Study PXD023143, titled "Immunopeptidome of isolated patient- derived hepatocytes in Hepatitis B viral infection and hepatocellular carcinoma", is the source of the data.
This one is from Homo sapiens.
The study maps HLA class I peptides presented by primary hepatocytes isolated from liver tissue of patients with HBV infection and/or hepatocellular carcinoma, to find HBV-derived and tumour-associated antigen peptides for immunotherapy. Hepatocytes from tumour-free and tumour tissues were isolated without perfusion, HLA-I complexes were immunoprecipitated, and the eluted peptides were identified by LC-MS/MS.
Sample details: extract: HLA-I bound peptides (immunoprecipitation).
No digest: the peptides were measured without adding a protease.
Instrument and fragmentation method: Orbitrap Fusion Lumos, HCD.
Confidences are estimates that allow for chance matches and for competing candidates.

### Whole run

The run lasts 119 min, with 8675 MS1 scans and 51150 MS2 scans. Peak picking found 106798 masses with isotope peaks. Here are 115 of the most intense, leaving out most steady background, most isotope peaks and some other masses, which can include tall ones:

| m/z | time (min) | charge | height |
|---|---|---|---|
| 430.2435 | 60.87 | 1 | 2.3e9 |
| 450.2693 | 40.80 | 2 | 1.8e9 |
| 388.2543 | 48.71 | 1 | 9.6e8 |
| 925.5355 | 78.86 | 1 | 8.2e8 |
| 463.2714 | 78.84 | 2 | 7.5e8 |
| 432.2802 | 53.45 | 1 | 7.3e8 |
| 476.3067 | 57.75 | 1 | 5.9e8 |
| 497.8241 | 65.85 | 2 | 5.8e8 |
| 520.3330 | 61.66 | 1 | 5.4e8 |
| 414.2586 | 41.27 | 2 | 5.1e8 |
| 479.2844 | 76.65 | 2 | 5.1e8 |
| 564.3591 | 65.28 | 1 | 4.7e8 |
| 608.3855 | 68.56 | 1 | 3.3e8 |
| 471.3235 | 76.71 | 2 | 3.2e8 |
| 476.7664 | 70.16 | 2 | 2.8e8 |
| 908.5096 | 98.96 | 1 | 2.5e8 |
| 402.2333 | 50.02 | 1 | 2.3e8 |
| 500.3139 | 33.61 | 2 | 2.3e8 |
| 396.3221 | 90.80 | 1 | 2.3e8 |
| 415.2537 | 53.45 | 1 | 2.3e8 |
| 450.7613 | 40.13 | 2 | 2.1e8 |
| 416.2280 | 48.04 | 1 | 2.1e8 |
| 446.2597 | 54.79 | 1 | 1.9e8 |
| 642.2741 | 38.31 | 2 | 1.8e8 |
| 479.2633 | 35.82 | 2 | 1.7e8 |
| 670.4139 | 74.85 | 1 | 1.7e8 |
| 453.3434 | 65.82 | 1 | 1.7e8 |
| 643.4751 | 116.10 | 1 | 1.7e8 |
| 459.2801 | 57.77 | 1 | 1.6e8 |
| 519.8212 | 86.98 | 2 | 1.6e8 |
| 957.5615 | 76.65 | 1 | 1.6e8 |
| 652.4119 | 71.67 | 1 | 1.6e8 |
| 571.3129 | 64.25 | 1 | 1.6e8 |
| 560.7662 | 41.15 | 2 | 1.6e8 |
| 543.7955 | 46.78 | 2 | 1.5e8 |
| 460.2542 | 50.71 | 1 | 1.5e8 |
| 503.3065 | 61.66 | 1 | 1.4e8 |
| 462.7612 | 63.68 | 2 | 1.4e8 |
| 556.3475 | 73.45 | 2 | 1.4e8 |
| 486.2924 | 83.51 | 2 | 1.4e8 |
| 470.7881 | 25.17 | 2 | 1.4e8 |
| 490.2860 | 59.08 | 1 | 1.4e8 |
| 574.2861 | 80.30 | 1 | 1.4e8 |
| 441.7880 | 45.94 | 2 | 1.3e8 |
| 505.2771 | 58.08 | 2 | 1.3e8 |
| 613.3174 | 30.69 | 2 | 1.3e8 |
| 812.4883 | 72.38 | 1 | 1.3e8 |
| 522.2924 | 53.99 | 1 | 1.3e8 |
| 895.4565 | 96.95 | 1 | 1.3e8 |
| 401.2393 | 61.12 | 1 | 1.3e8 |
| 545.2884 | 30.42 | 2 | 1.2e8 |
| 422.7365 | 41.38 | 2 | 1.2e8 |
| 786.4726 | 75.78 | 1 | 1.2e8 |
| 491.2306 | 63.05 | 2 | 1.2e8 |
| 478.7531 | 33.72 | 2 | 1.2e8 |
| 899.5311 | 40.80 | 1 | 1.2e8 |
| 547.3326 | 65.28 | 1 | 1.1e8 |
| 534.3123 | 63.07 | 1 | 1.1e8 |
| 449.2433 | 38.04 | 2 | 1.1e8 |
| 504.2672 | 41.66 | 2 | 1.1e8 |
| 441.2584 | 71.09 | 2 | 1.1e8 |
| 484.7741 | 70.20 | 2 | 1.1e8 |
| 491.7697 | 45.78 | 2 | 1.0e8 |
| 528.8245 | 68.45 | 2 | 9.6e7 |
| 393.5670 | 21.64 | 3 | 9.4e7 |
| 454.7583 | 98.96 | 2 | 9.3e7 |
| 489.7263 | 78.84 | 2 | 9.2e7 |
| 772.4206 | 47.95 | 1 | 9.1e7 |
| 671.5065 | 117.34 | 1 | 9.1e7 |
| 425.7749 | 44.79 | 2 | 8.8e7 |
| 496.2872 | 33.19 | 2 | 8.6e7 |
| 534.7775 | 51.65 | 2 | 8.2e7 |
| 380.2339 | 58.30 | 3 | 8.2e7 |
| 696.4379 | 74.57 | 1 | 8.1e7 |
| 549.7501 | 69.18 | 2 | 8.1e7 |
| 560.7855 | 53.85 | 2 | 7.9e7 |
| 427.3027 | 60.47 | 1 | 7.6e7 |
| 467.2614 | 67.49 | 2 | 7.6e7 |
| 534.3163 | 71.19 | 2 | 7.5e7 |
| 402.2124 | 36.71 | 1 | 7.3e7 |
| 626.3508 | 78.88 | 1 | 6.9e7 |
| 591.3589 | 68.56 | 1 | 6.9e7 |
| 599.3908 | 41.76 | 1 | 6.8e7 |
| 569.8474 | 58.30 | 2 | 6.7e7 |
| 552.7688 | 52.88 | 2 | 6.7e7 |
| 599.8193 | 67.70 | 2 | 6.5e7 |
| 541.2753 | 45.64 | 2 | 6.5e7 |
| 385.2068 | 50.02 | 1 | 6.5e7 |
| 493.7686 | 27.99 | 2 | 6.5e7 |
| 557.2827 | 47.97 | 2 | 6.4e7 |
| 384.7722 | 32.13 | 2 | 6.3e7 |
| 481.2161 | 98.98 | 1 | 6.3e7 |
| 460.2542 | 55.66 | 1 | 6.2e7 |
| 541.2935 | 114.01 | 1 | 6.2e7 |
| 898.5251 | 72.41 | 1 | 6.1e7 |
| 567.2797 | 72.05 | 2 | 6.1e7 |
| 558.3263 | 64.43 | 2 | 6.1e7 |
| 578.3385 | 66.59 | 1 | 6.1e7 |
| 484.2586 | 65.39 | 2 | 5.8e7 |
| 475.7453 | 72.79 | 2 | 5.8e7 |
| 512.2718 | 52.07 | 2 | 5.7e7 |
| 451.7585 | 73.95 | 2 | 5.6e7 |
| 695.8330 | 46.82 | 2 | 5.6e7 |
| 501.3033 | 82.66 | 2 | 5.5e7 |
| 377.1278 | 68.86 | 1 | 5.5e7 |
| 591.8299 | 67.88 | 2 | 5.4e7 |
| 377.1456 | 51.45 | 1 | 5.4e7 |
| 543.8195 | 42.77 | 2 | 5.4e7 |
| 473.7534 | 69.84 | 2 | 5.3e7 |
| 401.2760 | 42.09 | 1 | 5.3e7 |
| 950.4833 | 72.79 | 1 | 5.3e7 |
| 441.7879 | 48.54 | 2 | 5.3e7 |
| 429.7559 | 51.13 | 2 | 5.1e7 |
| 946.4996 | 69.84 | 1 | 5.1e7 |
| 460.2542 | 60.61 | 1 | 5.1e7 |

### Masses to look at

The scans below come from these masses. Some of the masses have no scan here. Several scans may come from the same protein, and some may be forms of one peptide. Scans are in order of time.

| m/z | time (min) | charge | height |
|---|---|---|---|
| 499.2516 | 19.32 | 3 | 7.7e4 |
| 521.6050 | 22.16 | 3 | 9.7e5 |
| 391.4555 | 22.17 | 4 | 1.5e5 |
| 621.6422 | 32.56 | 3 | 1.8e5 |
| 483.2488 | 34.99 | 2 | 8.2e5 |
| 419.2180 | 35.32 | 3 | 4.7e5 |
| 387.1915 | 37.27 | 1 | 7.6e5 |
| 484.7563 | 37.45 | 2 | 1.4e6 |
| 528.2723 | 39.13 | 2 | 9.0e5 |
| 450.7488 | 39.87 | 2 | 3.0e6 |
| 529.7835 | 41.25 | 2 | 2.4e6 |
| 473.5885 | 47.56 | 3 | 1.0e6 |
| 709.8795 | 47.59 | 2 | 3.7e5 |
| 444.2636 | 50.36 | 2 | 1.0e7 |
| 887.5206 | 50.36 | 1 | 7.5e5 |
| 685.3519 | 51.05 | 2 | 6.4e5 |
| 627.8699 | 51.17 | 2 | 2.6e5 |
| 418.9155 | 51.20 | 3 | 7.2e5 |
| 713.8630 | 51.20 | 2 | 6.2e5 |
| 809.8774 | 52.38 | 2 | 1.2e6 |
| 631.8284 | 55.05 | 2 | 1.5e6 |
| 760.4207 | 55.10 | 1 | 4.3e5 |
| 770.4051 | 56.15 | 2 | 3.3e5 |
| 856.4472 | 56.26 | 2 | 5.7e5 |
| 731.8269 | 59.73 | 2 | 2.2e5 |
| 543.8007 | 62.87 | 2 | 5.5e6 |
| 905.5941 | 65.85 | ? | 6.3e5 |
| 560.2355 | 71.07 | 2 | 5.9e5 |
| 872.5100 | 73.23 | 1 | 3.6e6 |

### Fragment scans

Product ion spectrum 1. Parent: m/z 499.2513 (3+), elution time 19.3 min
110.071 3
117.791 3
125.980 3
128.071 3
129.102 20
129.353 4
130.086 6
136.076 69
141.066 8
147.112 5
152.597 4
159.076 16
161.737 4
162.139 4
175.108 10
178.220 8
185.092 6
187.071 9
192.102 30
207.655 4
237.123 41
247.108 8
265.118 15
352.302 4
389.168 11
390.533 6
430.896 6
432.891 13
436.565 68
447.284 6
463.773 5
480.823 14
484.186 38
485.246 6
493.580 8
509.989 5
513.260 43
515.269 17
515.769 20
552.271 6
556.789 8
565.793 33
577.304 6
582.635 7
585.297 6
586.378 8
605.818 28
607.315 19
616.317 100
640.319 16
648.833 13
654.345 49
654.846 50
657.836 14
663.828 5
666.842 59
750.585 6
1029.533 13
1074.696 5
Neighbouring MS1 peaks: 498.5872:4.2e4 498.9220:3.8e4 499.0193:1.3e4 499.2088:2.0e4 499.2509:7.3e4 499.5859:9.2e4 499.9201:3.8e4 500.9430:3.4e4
What each peak is: y1 +K 147.112, y9 1029.533, y9^2 515.269, y10^2 +T 565.793, y11^2 +T 616.317, y12^2 +T 666.842, b2 +YT 265.118, y1-H2O 129.102, y1-NH3 130.086, y10-H2O^2 556.789, y11-H2O^2 607.315, y12-H2O^2 657.836, b2-H2O 247.108, a2 237.123, precursor-NH3^3 493.580, immonium Y 136.076, y9^2+i 515.769
Best hit: YTTTSSSSRKSYK
P(correct): 0.90
Alternative assignments: none

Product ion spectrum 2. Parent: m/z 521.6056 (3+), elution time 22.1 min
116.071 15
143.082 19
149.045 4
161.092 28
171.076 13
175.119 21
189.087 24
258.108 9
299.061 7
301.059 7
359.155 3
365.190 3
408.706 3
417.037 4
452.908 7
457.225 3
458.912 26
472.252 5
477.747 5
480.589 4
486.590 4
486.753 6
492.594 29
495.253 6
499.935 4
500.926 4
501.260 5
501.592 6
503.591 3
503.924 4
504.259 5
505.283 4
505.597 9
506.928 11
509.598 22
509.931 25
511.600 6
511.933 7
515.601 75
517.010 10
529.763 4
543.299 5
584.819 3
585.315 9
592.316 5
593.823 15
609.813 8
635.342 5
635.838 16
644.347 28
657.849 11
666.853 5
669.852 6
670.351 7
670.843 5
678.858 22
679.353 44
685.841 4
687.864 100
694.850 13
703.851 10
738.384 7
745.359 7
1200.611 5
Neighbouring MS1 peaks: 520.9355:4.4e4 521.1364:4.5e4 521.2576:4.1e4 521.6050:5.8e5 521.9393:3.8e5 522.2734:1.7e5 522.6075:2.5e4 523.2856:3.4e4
What each peak is: y1 +R 175.119, y4 +SSR 505.283, y5 +S 592.316, y6^2 +H 365.190, y7^2 +S 408.706, y8^2 +R 486.753, y9^2 +I 543.299, y10^2 +T 593.823, y11^2 +T 644.347, y12^2 +S 687.864, y12^3 458.912, y13^2 +T 738.384, y13^3 492.594, b2 +ST 189.087, b10^2 529.763, b13^2 +SSR 694.850, y8-H2O^2 477.747, y10-H2O^2 584.819, y10-NH3^2 585.315, y11-H2O^2 635.342, y11-NH3^2 635.838, y12-H2O^2 678.858, y12-NH3^2 679.353, b2-H2O 171.076, b3-H2O 258.108, b4-H2O 359.155, b13-H2O^2 685.841, a2 161.092, precursor-H2O^3 515.601
Best hit: STSTTIRSHSSSRR
P(correct): 0.99
Alternative assignments: none

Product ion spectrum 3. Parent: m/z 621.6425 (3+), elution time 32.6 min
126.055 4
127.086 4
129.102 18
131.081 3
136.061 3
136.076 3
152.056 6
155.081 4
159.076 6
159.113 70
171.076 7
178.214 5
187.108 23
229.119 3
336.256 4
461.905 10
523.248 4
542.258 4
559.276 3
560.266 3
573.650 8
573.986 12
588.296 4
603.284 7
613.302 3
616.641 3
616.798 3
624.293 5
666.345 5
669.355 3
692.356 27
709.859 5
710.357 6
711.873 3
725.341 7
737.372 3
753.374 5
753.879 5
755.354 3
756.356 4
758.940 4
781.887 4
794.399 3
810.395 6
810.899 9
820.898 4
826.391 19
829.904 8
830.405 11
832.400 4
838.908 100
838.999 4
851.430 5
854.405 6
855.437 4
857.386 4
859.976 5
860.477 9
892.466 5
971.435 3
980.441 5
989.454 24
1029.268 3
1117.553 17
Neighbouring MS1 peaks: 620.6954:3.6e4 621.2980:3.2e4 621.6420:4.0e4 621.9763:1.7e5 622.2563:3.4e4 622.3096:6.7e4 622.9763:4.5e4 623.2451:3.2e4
What each peak is: y5 523.248, y6 +T 624.293, y7 +T 725.341, y8 +T 826.391, y9 +Y 989.454, y10 +K 1117.553, y10^2 559.276, y12^2 +TI 666.345, y13^2 +S 709.859, y14^2 +S 753.374, y15^2 +G 781.887, y16^2 +G 810.395, y17^2 +G 838.908, b2 +SV 187.108, y9-H2O 971.435, y17-H2O^2 829.904, y17-NH3^2 830.405, a2 159.113, immonium Y 136.076, y13^2+i 710.357, y14^2+i 753.879, y16^2+i 810.899
Best hit: SVGGGSSTIKYTTTSSSSR
P(correct): 0.99
Alternative assignments: none

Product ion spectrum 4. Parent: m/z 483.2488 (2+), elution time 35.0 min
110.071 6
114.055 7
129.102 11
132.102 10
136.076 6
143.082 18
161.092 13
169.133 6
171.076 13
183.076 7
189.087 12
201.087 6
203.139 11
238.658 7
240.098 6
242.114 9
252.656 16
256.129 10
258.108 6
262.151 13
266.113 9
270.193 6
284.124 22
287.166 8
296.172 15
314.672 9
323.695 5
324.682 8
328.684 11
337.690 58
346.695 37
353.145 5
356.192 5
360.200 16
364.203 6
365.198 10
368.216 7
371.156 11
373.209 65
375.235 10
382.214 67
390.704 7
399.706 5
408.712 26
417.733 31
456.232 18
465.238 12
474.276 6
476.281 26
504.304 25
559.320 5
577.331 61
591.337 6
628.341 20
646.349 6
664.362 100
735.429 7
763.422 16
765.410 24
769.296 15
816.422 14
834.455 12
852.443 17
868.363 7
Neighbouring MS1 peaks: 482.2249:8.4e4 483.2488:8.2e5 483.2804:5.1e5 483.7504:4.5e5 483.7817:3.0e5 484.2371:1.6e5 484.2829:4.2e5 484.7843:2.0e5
What each peak is: y2 +RS 262.151, y3 +I 375.235, y4 +T 476.281, y5 +T 577.331, y6 +S 664.362, y7 +T 765.410, y8 +S 852.443, b1 +[+42.0106]-A 114.055, b2 +S 201.087, y5-H2O 559.320, y6-H2O 646.349, b2-H2O 183.076, b3-H2O 284.124, b4-H2O 371.156
Best hit: [+42.0106]-ASTSTTIRS
P(correct): 0.99
Alternative assignments: none
Another precursor seems to contribute: RLPHSTAAL (2+, m/z 483.28): y1 132.102, y2 203.139, b2 270.193, b4 504.304, b5 591.337, b7 763.422, b8 834.455

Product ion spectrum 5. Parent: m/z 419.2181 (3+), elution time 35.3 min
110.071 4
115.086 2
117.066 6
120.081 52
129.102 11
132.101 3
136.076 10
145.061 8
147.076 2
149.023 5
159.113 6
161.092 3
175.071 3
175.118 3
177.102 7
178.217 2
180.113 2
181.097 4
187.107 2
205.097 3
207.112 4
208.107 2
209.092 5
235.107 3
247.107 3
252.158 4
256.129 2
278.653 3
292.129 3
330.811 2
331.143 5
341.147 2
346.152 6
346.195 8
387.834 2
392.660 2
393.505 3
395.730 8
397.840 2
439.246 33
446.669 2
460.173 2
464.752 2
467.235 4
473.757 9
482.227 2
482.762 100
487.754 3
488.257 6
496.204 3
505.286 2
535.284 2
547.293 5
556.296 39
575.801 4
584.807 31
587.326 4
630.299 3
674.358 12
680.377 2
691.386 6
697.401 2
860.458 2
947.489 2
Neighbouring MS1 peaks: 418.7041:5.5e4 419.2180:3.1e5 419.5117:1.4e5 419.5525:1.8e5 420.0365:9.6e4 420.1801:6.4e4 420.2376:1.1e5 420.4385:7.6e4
What each peak is: y1 +R 175.118, y4 +SRS 505.286, y6 +SV 691.386, y6^2 346.195, y7^2 +V 395.730, y8^2 +S 439.246, y9^2 +S 482.762, y10^2 +F 556.296, y11^2 +G 584.807, b2 +SG 145.061, b3 +F 292.129, y4-NH3 488.257, y5-NH3 587.326, y6-NH3 674.358, y8-NH3 860.458, y9-NH3 947.489, y9-H2O^2 473.757, y10-H2O^2 547.293, y11-H2O^2 575.801, a2 117.066, int SS-CO 147.076, int SV-CO 159.113, int SS 175.071, int GF-CO 177.102, int SV 187.107, int GF 205.097, int FS-CO 207.112, int FS 235.107, immonium F 120.081
Best hit: SGFSSVSVSRSR
P(correct): 0.99
Alternative assignments: none

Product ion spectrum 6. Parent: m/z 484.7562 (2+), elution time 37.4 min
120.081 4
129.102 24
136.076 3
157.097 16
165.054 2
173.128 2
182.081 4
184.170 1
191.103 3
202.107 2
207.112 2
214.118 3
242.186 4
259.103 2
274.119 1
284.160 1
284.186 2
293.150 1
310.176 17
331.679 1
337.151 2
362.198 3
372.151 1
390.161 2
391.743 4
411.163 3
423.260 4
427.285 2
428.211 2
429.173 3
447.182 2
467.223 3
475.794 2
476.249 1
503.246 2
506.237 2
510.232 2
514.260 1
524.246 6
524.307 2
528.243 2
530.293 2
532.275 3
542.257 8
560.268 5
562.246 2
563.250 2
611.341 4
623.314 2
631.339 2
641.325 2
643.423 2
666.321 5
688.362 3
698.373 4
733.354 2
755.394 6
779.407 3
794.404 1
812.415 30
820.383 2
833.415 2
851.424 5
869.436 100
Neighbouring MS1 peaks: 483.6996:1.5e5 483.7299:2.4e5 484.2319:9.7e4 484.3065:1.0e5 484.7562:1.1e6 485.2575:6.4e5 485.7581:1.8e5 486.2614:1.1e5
What each peak is: y1 +Y 182.081, y2 +K 310.176, y3 +I 423.260, y4 +T 524.307, y5 +S 611.341, y6 +S 698.373, y7 +G 755.394, y8 +G 812.415, y9 +G 869.436, b2 +VG 157.097, b3 +G 214.118, y2-NH3 293.150, y8-H2O 794.404, y9-H2O 851.424, b7-H2O 528.243, b8-H2O 641.325, a2 129.102, int IK 242.186, int GGGS 259.103, immonium Y 136.076
Best hit: VGGGSSTIKY
P(correct): 0.99
Alternative assignments: none

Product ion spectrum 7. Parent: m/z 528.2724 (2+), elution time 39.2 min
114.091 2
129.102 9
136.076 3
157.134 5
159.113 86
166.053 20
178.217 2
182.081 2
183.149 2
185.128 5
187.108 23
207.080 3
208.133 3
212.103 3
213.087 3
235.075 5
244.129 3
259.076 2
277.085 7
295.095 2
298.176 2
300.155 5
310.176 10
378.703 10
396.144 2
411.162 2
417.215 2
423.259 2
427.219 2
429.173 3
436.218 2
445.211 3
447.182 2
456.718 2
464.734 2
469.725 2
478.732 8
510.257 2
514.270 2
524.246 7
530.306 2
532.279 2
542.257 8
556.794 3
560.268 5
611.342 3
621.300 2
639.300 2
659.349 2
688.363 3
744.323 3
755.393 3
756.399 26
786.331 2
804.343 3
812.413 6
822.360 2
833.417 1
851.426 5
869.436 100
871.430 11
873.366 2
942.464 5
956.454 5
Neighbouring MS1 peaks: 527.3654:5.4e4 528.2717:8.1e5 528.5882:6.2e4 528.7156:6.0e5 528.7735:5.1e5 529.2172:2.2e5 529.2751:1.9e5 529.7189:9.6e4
Compared with scan 6, this peptide measures about 87.03 Da heavier. Recurring here: that scan's y1, y2, y3, y5, y7, y8 and y9. Moved by the same mass: scan 6's b2 to 244.129 (b3 here).
What each peak is: y1 +Y 182.081, y2 +K 310.176, y3 +I 423.259, y5 +ST 611.342, y7 +GS 755.393, y8 +G 812.413, y9 +G 869.436, b2 +SV 187.108, b3 +G 244.129, y9-H2O 851.426, a2 159.113, immonium Y 136.076
Best hit: SVGGGSSTIKY
P(correct): 0.99
Alternative assignments: none
Another precursor seems to contribute: LADPENRQL (2+, m/z 528.28): b2 185.128, b3 300.155, y4 530.306, y5 659.349, y6 756.399, y7 871.430, y8 942.464

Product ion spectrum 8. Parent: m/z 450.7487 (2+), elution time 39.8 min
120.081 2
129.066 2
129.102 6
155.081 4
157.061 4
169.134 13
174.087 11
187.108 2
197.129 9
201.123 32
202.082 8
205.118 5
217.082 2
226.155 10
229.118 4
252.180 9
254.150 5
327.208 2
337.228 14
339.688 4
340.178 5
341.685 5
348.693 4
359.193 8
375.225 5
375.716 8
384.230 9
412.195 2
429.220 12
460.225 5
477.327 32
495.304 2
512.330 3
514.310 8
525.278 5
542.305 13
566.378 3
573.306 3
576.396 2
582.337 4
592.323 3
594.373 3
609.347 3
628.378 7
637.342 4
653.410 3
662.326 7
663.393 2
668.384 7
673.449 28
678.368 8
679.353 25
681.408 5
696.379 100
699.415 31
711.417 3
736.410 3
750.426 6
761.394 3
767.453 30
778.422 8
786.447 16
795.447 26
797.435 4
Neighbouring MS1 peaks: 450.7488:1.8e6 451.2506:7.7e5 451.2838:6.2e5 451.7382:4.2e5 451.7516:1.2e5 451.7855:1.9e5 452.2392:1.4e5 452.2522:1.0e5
What each peak is: y2 +VS 205.118, y4 +PG 359.193, y6 +RL 628.378, y7 +A 699.415, y8 +S 786.447, b2 +NS 202.082, b4 +AR 429.220, b5 +L 542.305, b7 +PG 696.379, b7^2 348.693, b8 +V 795.447, y2-H2O 187.108, y7-H2O 681.408, b4-NH3 412.195, b5-NH3 525.278, b7-H2O 678.368, b7-NH3 679.353, b7-H2O^2 339.688, b7-NH3^2 340.178, b8-NH3 778.422, a2 174.087, a5 514.310, a7 668.384, a8 767.453, int PG 155.081, int PGV 254.150
Best hit: NSARLPGVS
P(correct): 0.99
Alternative assignments: none

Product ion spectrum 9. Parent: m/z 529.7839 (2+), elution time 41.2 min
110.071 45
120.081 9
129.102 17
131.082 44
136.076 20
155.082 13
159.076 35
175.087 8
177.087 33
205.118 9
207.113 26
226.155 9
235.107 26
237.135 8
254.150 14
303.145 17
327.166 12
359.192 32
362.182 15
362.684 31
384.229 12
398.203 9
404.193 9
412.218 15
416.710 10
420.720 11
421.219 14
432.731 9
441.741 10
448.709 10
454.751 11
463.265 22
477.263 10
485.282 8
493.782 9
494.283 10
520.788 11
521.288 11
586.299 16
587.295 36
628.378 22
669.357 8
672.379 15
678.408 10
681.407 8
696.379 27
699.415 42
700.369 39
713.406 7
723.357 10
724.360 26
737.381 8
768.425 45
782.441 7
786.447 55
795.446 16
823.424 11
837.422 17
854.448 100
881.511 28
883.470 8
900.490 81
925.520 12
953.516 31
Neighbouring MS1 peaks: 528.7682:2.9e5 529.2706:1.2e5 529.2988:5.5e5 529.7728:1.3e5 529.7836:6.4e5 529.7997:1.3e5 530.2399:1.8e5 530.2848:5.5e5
Relative to scan 8, the neutral mass is about 158.07 Da heavier. Shared peaks include that scan's y2, y4, y6, y7 and y8. Moved by the same mass: scan 8's b4 to 587.295 (b6 here), b5 to 700.369 (b7 here), b7 to 854.448 (b9 here), b8 to 953.516 (b10 here).
What each peak is: y2 +VS 205.118, y4 +PG 359.192, y6 +RL 628.378, y7 +A 699.415, y8 +S 786.447, y9 +N 900.490, b2 +SA 159.076, b6 587.295, b7 +L 700.369, b9 +PG 854.448, b10 +V 953.516, b10^2 477.263, y7-H2O 681.407, y9-NH3 883.470, y9-H2O^2 441.741, b9-NH3 837.422, a2 131.082, a7 672.379, a10 925.520, int PG 155.082, int PGV 254.150
Best hit: SANSARLPGVS
P(correct): 0.99
Alternative assignments: none

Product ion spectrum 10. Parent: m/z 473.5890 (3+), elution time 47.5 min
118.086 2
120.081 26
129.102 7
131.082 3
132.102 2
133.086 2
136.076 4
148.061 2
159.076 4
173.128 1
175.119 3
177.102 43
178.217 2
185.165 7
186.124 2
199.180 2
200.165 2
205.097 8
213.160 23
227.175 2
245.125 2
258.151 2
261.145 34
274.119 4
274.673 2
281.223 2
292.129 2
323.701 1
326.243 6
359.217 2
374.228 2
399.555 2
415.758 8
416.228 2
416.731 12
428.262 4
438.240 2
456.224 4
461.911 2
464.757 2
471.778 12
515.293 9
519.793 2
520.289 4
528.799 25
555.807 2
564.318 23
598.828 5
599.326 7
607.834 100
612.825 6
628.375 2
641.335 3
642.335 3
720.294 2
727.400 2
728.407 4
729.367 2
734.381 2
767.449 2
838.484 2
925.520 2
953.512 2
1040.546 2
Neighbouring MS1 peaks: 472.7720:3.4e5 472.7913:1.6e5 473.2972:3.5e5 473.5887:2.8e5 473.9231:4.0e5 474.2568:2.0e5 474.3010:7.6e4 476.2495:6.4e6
What each peak is: y1 +R 175.119, y5 515.293, y5^2 258.151, y6 +L 628.375, y8^2 +AR 428.262, y9^2 +S 471.778, y10^2 +N 528.799, y11^2 +A 564.318, y12^2 +S 607.834, b2 +GF 205.097, b3 +S 292.129, y2-NH3 245.125, y7-NH3 767.449, y8-NH3 838.484, y9-NH3 925.520, y10-H2O^2 519.793, y10-NH3^2 520.289, y11-NH3^2 555.807, y12-H2O^2 598.828, y12-NH3^2 599.326, b3-H2O 274.119, a2 177.102, int SA-CO 131.082, int SA 159.076, immonium F 120.081
Best hit: GFSANSARLPGVSR
P(correct): 0.99
Alternative assignments: none

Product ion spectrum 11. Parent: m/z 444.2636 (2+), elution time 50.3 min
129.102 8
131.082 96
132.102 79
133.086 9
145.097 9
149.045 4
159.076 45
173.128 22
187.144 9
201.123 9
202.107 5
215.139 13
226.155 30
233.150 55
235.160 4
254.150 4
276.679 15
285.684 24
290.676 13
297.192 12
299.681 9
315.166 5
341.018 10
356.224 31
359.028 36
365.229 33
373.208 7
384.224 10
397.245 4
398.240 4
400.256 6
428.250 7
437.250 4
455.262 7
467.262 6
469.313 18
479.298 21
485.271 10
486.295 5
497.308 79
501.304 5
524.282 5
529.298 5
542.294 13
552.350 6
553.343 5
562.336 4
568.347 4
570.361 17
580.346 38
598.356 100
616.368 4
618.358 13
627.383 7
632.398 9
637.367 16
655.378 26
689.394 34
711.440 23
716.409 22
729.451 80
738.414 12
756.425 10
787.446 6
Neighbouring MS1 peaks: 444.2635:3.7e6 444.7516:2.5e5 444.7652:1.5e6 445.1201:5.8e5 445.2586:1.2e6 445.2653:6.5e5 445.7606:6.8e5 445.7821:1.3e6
What each peak is: y1 +L 132.102, y2 +T 233.150, y6 632.398, y7 +P 729.451, y7^2 365.229, b2 +SA 159.076, b4 +PK 384.224, b5 +A 455.262, b6 +S 542.294, b7 +L 655.378, b8 +T 756.425, y2-H2O 215.139, y5-H2O 486.295, y7-H2O 711.440, y7-H2O^2 356.224, b5-H2O 437.250, b6-H2O 524.282, b7-H2O 637.367, b8-H2O 738.414, a2 131.082, a7 627.383, int SL-CO 173.128, int SL 201.123, int PK 226.155, int APK 297.192, int ASLT 373.208, int KASL 400.256, int PKASL 497.308, int PKASLT 598.356
Best hit: SAPKASLTL
P(correct): 0.99
Alternative assignments: none

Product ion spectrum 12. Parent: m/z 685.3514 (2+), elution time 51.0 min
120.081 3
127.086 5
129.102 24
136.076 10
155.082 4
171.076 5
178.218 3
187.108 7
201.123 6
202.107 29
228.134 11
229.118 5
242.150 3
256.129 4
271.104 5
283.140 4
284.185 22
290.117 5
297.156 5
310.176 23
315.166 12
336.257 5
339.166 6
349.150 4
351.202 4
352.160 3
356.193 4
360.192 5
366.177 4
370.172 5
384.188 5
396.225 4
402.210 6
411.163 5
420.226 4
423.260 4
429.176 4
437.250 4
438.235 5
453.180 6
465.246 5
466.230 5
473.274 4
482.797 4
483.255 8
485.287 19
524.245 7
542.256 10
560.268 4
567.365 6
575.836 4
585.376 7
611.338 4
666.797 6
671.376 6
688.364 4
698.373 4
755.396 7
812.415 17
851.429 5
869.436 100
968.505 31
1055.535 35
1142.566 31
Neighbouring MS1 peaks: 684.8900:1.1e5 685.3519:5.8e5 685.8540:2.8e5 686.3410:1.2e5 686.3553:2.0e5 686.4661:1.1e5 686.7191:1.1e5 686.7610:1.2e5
Against scan 7, the neutral mass is about 314.16 Da heavier. The peaks in common include that scan's y2, y3, y5, y7, y8 and y9.
What each peak is: y2 +KY 310.176, y3 +I 423.260, y5 +ST 611.338, y6 +S 698.373, y7 +G 755.396, y8 +G 812.415, y9 +G 869.436, y10 +V 968.505, y11 +S 1055.535, y12 +S 1142.566, b3 +GGL 228.134, b4 +S 315.166, y9-H2O 851.429, b4-H2O 297.156, b5-H2O 384.188, b6-H2O 483.255, int SV 187.108, int LS 201.123, immonium Y 136.076
Best hit: GGLSSVGGGSSTIKY
P(correct): 0.99
Alternative assignments: none

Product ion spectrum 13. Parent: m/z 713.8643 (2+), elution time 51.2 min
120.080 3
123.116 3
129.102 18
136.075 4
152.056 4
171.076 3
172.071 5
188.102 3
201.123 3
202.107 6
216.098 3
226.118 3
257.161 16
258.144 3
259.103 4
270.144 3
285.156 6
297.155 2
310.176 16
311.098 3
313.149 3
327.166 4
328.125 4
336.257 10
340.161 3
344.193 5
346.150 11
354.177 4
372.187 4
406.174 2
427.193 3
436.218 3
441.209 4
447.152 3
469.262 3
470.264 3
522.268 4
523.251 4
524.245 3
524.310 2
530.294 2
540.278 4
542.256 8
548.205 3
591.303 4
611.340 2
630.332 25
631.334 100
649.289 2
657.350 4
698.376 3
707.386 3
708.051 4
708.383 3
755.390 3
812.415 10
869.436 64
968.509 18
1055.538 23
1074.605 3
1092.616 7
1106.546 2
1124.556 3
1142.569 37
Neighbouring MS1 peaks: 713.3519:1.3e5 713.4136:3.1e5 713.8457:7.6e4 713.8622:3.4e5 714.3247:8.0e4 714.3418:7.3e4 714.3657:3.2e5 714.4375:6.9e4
Against scan 12, this peptide measures about 57.03 Da heavier. The peaks in common include that scan's y5, y6, y7, y8, y9, y10, y11 and y12. Shifted by that mass: that scan's b3 to 285.156 (b4 here), b4 to 372.187 (b5 here).
What each peak is: y2 +KY 310.176, y4 +TI 524.310, y5 +S 611.340, y6 +S 698.376, y7 +G 755.390, y8 +G 812.415, y9 +G 869.436, y10 +V 968.509, y11 +S 1055.538, y12 +S 1142.569, b3 +GGG 172.071, b4 +L 285.156, b5 +S 372.187, y12-H2O 1124.556, b5-H2O 354.177, b6-H2O 441.209, b7-H2O 540.278, a4 257.161, a5 344.193, int LS 201.123, int GLS 258.144, int GGGS 259.103, immonium Y 136.075
Best hit: GGGLSSVGGGSSTIKY
P(correct): 0.99
Alternative assignments: none

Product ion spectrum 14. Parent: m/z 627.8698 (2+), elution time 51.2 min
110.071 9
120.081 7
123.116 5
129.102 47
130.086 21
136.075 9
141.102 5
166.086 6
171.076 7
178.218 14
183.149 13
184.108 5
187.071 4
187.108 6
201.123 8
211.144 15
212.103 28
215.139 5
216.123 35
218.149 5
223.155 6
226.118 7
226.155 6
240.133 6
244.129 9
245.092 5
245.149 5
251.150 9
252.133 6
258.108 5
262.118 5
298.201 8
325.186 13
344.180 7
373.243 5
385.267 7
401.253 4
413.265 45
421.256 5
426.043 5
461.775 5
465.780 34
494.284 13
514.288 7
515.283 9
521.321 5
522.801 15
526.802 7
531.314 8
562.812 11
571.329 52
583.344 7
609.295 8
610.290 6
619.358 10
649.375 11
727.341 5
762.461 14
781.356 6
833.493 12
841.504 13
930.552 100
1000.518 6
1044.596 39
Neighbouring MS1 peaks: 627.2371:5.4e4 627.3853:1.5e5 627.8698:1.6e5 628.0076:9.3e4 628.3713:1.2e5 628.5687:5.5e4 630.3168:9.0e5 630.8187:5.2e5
What each peak is: y2 +KA 218.149, y4 +RF 521.321, y5 +Q 649.375, y6 +L 762.461, y7 +A 833.493, y8 +P 930.552, y8^2 465.780, y9 +N 1044.596, y9^2 522.801, y10^2 +P 571.329, b2 +LP 211.144, b3 +N 325.186, b10^2 583.344, y2-NH3 201.123, y9-NH3^2 514.288, y10-NH3^2 562.812, a2 183.149, precursor-NH3^2 619.358, int PN-CO 184.108, int PN 212.103, immonium F 120.081
Best hit: LPNPALQRFKA
P(correct): 0.99
Alternative assignments: none

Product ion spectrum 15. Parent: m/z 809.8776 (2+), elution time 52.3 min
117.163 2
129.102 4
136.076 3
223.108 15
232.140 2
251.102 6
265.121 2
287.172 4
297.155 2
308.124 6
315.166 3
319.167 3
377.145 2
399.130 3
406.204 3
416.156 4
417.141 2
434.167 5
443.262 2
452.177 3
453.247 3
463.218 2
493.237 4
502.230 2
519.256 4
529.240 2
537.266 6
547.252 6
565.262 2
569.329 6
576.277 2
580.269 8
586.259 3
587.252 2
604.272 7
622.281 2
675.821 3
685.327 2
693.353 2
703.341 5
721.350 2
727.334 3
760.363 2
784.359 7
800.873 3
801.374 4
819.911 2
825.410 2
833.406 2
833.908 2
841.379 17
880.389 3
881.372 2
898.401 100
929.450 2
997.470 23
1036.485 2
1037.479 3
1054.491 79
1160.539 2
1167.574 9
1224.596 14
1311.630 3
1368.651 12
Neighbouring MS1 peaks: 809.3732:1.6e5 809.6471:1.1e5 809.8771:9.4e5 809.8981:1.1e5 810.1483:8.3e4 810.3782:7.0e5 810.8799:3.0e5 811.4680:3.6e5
What each peak is: y2 +GR 232.140, y4 +SS 406.204, y5 +S 493.237, y6 +S 580.269, y7 +F 727.334, y8 +G 784.359, y9 +G 841.379, y10 +G 898.401, y11 +V 997.470, y12 +G 1054.491, y13 +L 1167.574, y14 +G 1224.596, y15 +S 1311.630, y16 +G 1368.651, b2 +SY 251.102, b3 +G 308.124, b5 +SG 452.177, b6 +L 565.262, b7 +G 622.281, b8 +V 721.350, y10-H2O 880.389, y10-NH3 881.372, y12-H2O 1036.485, y16-H2O^2 675.821, b4-H2O 377.145, b5-H2O 434.167, b6-H2O 547.252, b7-H2O 604.272, b8-H2O 703.341, b9-H2O 760.363, a2 223.108, a6 537.266, a8 693.353, precursor-H2O^2 800.873, int GSGL 315.166, immonium Y 136.076, precursor-H2O^2+i 801.374
Best hit: SYGSGLGVGGGFSSSSGR
P(correct): 0.99
Alternative assignments: none

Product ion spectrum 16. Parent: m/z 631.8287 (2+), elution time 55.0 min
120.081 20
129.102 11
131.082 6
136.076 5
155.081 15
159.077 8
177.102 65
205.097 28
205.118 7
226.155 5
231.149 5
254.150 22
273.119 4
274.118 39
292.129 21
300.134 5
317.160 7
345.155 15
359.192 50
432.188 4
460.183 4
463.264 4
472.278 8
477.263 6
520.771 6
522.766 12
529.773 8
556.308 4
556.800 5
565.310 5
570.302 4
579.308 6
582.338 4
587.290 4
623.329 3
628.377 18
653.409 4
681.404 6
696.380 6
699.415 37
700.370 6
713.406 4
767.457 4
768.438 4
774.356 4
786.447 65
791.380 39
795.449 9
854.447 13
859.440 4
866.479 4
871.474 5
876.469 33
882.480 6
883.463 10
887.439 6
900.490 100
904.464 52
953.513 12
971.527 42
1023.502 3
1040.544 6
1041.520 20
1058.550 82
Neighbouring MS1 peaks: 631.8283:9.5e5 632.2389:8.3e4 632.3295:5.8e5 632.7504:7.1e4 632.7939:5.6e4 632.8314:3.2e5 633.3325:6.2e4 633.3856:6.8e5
Relative to scan 10, this peptide measures about 156.10 Da lighter. The peaks in common include scan 10's b2 and b3. Shifted by that mass: scan 10's y5 to 359.192 (y4 here), y6 to 472.278 (y5 here).
What each peak is: y2 +VS 205.118, y4 +PG 359.192, y5 +L 472.278, y6 +R 628.377, y7 +A 699.415, y8 +S 786.447, y9 +N 900.490, y10 +A 971.527, b2 +GF 205.097, b3 +S 292.129, b8 791.380, b9 +L 904.464, b11^2 +PG 529.773, b12^2 +V 579.308, y7-H2O 681.404, y8-H2O 768.438, y9-H2O 882.480, y9-NH3 883.463, y10-H2O 953.513, y10-H2O^2 477.263, b3-H2O 274.118, b4-H2O 345.155, b5-NH3 460.183, b8-NH3 774.356, b9-NH3 887.439, b11-NH3 1041.520, b11-H2O^2 520.771, b12-H2O^2 570.302, a2 177.102, a9 876.469, int SA-CO 131.082, int PG 155.081, int SA 159.077, int PGV 254.150, int SAN 273.119, immonium F 120.081
Best hit: GFSANSARLPGVS
P(correct): 0.99
Alternative assignments: none

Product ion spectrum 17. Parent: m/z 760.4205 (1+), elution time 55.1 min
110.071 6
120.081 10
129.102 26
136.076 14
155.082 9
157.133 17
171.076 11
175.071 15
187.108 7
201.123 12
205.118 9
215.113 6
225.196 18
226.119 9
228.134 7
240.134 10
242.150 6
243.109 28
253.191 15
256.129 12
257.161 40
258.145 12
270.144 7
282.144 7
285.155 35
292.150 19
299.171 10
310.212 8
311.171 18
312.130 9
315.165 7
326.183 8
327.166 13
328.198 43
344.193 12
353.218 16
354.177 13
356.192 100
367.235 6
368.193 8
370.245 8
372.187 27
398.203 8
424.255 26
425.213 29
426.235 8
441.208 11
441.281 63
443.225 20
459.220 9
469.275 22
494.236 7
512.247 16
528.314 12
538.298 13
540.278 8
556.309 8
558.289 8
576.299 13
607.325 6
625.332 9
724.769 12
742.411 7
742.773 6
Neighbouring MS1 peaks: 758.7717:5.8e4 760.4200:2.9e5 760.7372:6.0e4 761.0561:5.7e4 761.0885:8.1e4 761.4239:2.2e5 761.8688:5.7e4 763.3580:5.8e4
What each peak is: y2 +SV 205.118, y3 +S 292.150, y7 576.299, b3 +AIG 242.150, b4 +G 299.171, b5 +G 356.192, b6 +L 469.275, b7 +S 556.309, y2-H2O 187.108, y7-H2O 558.289, b7-H2O 538.298, b8-H2O 625.332, a2 157.133, a5 328.198, a6 441.281, a7 528.314, precursor-H2O 742.411, int IGG 228.134, int GLS-H2O 240.134, int GLS 258.145, int IGGG 285.155, int GGLS 315.165
Best hit: AIGGGLSSV
P(correct): 0.99
Alternative assignments: none

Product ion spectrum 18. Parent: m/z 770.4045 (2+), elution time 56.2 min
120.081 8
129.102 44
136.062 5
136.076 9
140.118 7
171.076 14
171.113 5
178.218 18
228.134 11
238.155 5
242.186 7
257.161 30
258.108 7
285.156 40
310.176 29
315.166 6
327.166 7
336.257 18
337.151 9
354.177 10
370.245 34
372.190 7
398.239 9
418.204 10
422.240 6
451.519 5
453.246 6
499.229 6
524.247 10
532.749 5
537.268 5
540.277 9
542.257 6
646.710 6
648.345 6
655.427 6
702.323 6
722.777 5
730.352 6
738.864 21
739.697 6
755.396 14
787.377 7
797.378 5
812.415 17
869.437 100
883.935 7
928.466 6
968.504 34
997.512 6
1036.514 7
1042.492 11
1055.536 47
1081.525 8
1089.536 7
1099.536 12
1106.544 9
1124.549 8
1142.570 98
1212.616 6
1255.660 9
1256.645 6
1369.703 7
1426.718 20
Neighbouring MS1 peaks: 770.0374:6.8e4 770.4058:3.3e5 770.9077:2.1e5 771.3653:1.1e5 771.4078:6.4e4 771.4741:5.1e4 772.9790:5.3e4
Relative to scan 13, the neutral mass is about 113.08 Da heavier. Recurring here: that scan's y2, y7, y8, y9, y10, y11 and y12. Moved by the same mass: that scan's b3 to 285.156 (b4 here), b4 to 398.239 (b5 here).
What each peak is: y2 +KY 310.176, y7 755.396, y8 +G 812.415, y9 +G 869.437, y10 +V 968.504, y11 +S 1055.536, y12 +S 1142.570, y13 +L 1255.660, y15 +GG 1369.703, y16 +G 1426.718, b2 +IG 171.113, b3 +G 228.134, b4 +G 285.156, b5 +L 398.239, y12-H2O 1124.549, b14-H2O 1099.536, b15-H2O 1212.616, a4 257.161, a5 370.245, int IK 242.186, int GGLS 315.166, immonium Y 136.076
Best hit: IGGGLSSVGGGSSTIKY
P(correct): 0.99
Alternative assignments: none

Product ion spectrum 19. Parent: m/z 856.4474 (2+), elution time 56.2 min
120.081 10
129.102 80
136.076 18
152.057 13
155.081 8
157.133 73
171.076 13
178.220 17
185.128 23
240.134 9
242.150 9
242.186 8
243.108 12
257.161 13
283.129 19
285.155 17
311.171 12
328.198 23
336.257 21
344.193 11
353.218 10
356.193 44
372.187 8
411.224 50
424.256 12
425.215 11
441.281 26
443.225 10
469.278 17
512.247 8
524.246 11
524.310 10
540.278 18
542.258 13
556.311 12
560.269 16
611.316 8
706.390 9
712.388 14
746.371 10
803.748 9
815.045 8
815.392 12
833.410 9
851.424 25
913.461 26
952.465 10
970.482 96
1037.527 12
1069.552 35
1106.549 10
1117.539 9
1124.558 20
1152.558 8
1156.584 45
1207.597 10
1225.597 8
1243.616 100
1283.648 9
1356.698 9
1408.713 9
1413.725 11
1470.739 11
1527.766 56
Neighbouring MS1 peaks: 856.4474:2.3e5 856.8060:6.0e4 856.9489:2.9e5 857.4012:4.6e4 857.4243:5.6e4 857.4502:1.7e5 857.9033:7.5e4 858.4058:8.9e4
Against scan 17, the neutral mass is about 951.47 Da heavier. Shared peaks include scan 17's b3, b5, b6 and b7. Moved by the same mass: that scan's y2 to 1156.584 (y12 here), y3 to 1243.616 (y13 here), y7 to 1527.766 (y17 here).
What each peak is: y2 +YT 283.129, y3 +K 411.224, y4 +I 524.310, y6 +ST 712.388, y10 970.482, y11 +V 1069.552, y12 +S 1156.584, y13 +S 1243.616, y14 +L 1356.698, y15 +G 1413.725, y16 +G 1470.739, y17 +G 1527.766, b2 +AI 185.128, b3 +G 242.150, b5 +GG 356.193, b6 +L 469.278, b7 +S 556.311, y10-H2O 952.465, y13-H2O 1225.597, b16-H2O 1283.648, a2 157.133, a5 328.198, a6 441.281, int IK 242.186, int IGGG 285.155, immonium Y 136.076
Best hit: AIGGGLSSVGGGSSTIKYT
P(correct): 0.99
Alternative assignments: none

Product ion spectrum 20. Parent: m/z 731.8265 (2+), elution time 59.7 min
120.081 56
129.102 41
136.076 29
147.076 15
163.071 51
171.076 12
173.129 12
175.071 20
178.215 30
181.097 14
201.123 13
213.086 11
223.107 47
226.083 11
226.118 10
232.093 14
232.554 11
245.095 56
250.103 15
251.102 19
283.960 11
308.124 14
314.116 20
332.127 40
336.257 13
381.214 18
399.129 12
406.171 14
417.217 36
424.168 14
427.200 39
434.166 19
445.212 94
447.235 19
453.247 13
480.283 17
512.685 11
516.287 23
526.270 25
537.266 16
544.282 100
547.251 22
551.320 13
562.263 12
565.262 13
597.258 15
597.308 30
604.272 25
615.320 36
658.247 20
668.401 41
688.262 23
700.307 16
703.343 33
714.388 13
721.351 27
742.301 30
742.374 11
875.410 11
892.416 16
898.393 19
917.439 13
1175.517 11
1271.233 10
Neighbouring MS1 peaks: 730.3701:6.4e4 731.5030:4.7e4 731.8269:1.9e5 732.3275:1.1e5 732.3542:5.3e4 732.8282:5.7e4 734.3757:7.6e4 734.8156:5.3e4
Relative to scan 15, this peptide measures about 156.10 Da lighter. The peaks in common include that scan's b2, b3, b6 and b8. Moved by the same mass: scan 15's y4 to 250.103 (y3 here), y6 to 424.168 (y5 here), y10 to 742.301 (y9 here), y12 to 898.393 (y11 here).
What each peak is: y2 +SG 163.071, y3 +S 250.103, y5 +SS 424.168, y9 742.301, y11 +GV 898.393, b2 +SY 251.102, b3 +G 308.124, b6 +SGL 565.262, b8 +GV 721.351, b11 +GGG 892.416, y3-H2O 232.093, b5-H2O 434.166, b6-H2O 547.251, b7-H2O 604.272, b8-H2O 703.343, a2 223.107, a6 537.266, immonium F 120.081, immonium Y 136.076
Best hit: SYGSGLGVGGGFSSSSG
P(correct): 0.99
Alternative assignments: none

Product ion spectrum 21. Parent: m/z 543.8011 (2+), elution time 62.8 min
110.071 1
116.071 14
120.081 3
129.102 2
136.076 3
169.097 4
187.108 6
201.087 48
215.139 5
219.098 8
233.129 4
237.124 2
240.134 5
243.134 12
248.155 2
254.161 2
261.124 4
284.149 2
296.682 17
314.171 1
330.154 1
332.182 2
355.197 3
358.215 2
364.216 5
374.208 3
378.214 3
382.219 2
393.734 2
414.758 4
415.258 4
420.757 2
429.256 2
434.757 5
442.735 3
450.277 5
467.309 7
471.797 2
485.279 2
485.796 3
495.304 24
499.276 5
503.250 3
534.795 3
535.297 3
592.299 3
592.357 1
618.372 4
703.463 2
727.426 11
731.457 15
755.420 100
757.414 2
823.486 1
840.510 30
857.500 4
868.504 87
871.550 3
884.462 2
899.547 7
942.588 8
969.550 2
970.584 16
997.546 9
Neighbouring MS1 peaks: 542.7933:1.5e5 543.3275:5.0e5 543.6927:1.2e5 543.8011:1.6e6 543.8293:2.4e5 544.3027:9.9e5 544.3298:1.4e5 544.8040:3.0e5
What each peak is: y2 +EA 219.098, y3 +L 332.182, y5 +PY 592.299, b2 +RP 254.161, b3 +Q 382.219, b4 +L 495.304, b4^2 248.155, b5 +P 592.357, b5^2 296.682, b6 +Y 755.420, b6^2 378.214, b7 +L 868.504, b7^2 434.757, b8 +E 997.546, b8^2 499.276, y2-H2O 201.087, y3-H2O 314.171, a4 467.309, a6 727.426, a7 840.510, a8 969.550, precursor-H2O^2 534.795, int LE-CO 215.139, int PY-CO 233.129, int LE 243.134, int PY 261.124, int LPY 374.208, int PYLE 503.250, immonium Y 136.076, precursor-H2O^2+i 535.297
Best hit: RPQLPYLEA
P(correct): 0.99
Alternative assignments: none

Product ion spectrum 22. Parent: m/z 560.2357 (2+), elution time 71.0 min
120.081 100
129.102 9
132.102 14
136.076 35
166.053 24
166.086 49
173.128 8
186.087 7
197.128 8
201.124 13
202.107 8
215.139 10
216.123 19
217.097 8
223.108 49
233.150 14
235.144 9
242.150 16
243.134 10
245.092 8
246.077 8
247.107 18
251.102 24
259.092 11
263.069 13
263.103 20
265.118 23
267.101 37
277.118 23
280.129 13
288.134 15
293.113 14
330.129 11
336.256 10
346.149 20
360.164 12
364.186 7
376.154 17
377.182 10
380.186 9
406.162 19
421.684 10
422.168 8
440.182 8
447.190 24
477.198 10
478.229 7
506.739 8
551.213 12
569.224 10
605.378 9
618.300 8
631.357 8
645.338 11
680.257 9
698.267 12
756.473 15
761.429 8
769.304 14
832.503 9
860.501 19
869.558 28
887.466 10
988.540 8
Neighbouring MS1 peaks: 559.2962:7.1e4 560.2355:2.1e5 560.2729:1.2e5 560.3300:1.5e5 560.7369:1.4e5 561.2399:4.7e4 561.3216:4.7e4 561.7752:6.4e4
What each peak is: y1 +F 166.086, y2 +N 280.129, b2 +EY 293.113, b3 +F 440.182, b4 +E 569.224, b5 +E 698.267, b6 +A 769.304, y2-NH3 263.103, b3-H2O 422.168, b4-H2O 551.213, b5-H2O 680.257, a2 265.118, int EEA 330.129, int FEE 406.162, int FEEA 477.198, immonium F 120.081, immonium Y 136.076
Best hit: EYFEEAANF
P(correct): 0.99
Alternative assignments: none
Another precursor seems to contribute: SYIQRLVQI (2+, m/z 560.33): y1 132.102, b2 251.102, b3 364.186, y6 756.473, b6 761.429, b7 860.501, y7 869.558

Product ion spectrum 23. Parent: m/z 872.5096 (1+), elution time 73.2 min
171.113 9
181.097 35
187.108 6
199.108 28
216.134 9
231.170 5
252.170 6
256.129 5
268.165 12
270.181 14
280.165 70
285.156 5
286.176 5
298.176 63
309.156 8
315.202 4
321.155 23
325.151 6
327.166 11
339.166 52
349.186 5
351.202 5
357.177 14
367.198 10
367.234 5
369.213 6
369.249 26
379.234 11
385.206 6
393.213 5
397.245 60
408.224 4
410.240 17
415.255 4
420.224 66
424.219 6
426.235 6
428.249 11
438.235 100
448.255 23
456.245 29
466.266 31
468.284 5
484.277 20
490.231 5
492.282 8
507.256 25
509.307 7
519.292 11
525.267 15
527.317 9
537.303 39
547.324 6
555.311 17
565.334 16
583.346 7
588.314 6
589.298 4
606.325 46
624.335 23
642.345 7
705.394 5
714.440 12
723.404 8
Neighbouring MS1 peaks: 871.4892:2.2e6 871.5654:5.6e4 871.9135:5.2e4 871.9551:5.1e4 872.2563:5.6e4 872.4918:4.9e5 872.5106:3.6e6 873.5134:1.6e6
What each peak is: y2 +VL 231.170, y7 714.440, b3 +SAP 256.129, b4 +T 357.177, b5 +V 456.245, b6 +V 555.311, b7 +S 642.345, b4-H2O 339.166, b5-H2O 438.235, b6-H2O 537.303, b7-H2O 624.335, b8-H2O 723.404, a5 428.249, a6 527.317, int VVS-H2O 268.165, int PTV-H2O 280.165, int VVS 286.176, int PTV 298.176, int APTV 369.213, int PTVV 397.245, int PTVVS 484.277, int PTVVSV 583.346
Best hit: SAPTVVSVL
P(correct): 0.95
Alternative assignments: none

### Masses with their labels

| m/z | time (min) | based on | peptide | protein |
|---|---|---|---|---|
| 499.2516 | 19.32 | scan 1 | YTTTSSSSRKSYK | KRT6A (or a close relative), a contaminant |
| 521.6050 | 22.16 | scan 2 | STSTTIRSHSSSRR | KRT6A (or a close relative), a contaminant |
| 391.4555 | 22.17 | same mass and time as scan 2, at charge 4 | STSTTIRSHSSSRR | KRT6A (or a close relative), a contaminant |
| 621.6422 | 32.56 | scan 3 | SVGGGSSTIKYTTTSSSSR | KRT6A (or a close relative), a contaminant |
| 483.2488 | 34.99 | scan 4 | [+42.0106]-ASTSTTIRS | KRT6A (or a close relative), a contaminant |
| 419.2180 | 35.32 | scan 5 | SGFSSVSVSRSR | KRT6A (or a close relative), a contaminant |
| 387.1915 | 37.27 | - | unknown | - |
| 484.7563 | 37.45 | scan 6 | VGGGSSTIKY | KRT6A (or a close relative), a contaminant |
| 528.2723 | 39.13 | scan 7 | SVGGGSSTIKY | KRT6A (or a close relative), a contaminant |
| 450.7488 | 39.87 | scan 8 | NSARLPGVS | KRT6A (or a close relative), a contaminant |
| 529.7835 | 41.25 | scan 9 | SANSARLPGVS | KRT6A (or a close relative), a contaminant |
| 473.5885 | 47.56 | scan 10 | GFSANSARLPGVSR | KRT6A (or a close relative), a contaminant |
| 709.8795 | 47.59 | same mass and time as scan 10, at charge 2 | GFSANSARLPGVSR | KRT6A (or a close relative), a contaminant |
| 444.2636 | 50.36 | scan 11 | SAPKASLTL | BAAT |
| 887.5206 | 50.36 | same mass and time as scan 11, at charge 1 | SAPKASLTL | BAAT |
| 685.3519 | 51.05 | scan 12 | GGLSSVGGGSSTIKY | KRT6A (or a close relative), a contaminant |
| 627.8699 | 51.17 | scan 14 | LPNPALQRFKA | CYP1A2 |
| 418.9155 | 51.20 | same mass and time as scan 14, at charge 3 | LPNPALQRFKA | CYP1A2 |
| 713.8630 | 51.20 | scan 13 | GGGLSSVGGGSSTIKY | KRT6A (or a close relative), a contaminant |
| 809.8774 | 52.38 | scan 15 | SYGSGLGVGGGFSSSSGR | KRT6A (or a close relative), a contaminant |
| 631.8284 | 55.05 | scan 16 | GFSANSARLPGVS | KRT6A (or a close relative), a contaminant |
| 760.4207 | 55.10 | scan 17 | AIGGGLSSV | KRT6A (or a close relative), a contaminant |
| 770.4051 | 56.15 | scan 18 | IGGGLSSVGGGSSTIKY | KRT6A (or a close relative), a contaminant |
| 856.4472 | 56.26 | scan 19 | AIGGGLSSVGGGSSTIKYT | KRT6A (or a close relative), a contaminant |
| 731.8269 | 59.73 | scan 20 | SYGSGLGVGGGFSSSSG | KRT6A (or a close relative), a contaminant |
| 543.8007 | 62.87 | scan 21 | RPQLPYLEA | CYP1A2 |
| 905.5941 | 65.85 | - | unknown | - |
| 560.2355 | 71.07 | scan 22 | EYFEEAANF | BAAT |
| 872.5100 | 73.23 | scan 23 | SAPTVVSVL | SLC51A |

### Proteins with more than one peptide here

- Scans 1, 2, 3, 4, 5, 6, 7, 8, 9, 10, 12, 13, 15, 16, 17, 18, 19 and 20: 18 peptides of Keratin, type II cytoskeletal 6A (KRT6A, P02538), a common contaminant. These scans cover residues 2-42 and 516-563 of its 564 residues. 17 of the peptides could also come from a close relative.
- Scans 11 and 22: 2 peptides of Bile acid-CoA:amino acid N-acyltransferase (BAAT, Q14032). These scans cover residues 120-128 and 209-217 of its 418 residues.
- Scans 14 and 21: 2 peptides of Cytochrome P450 1A2 (CYP1A2, P05177). These scans cover residues 245-255 and 362-370 of its 516 residues.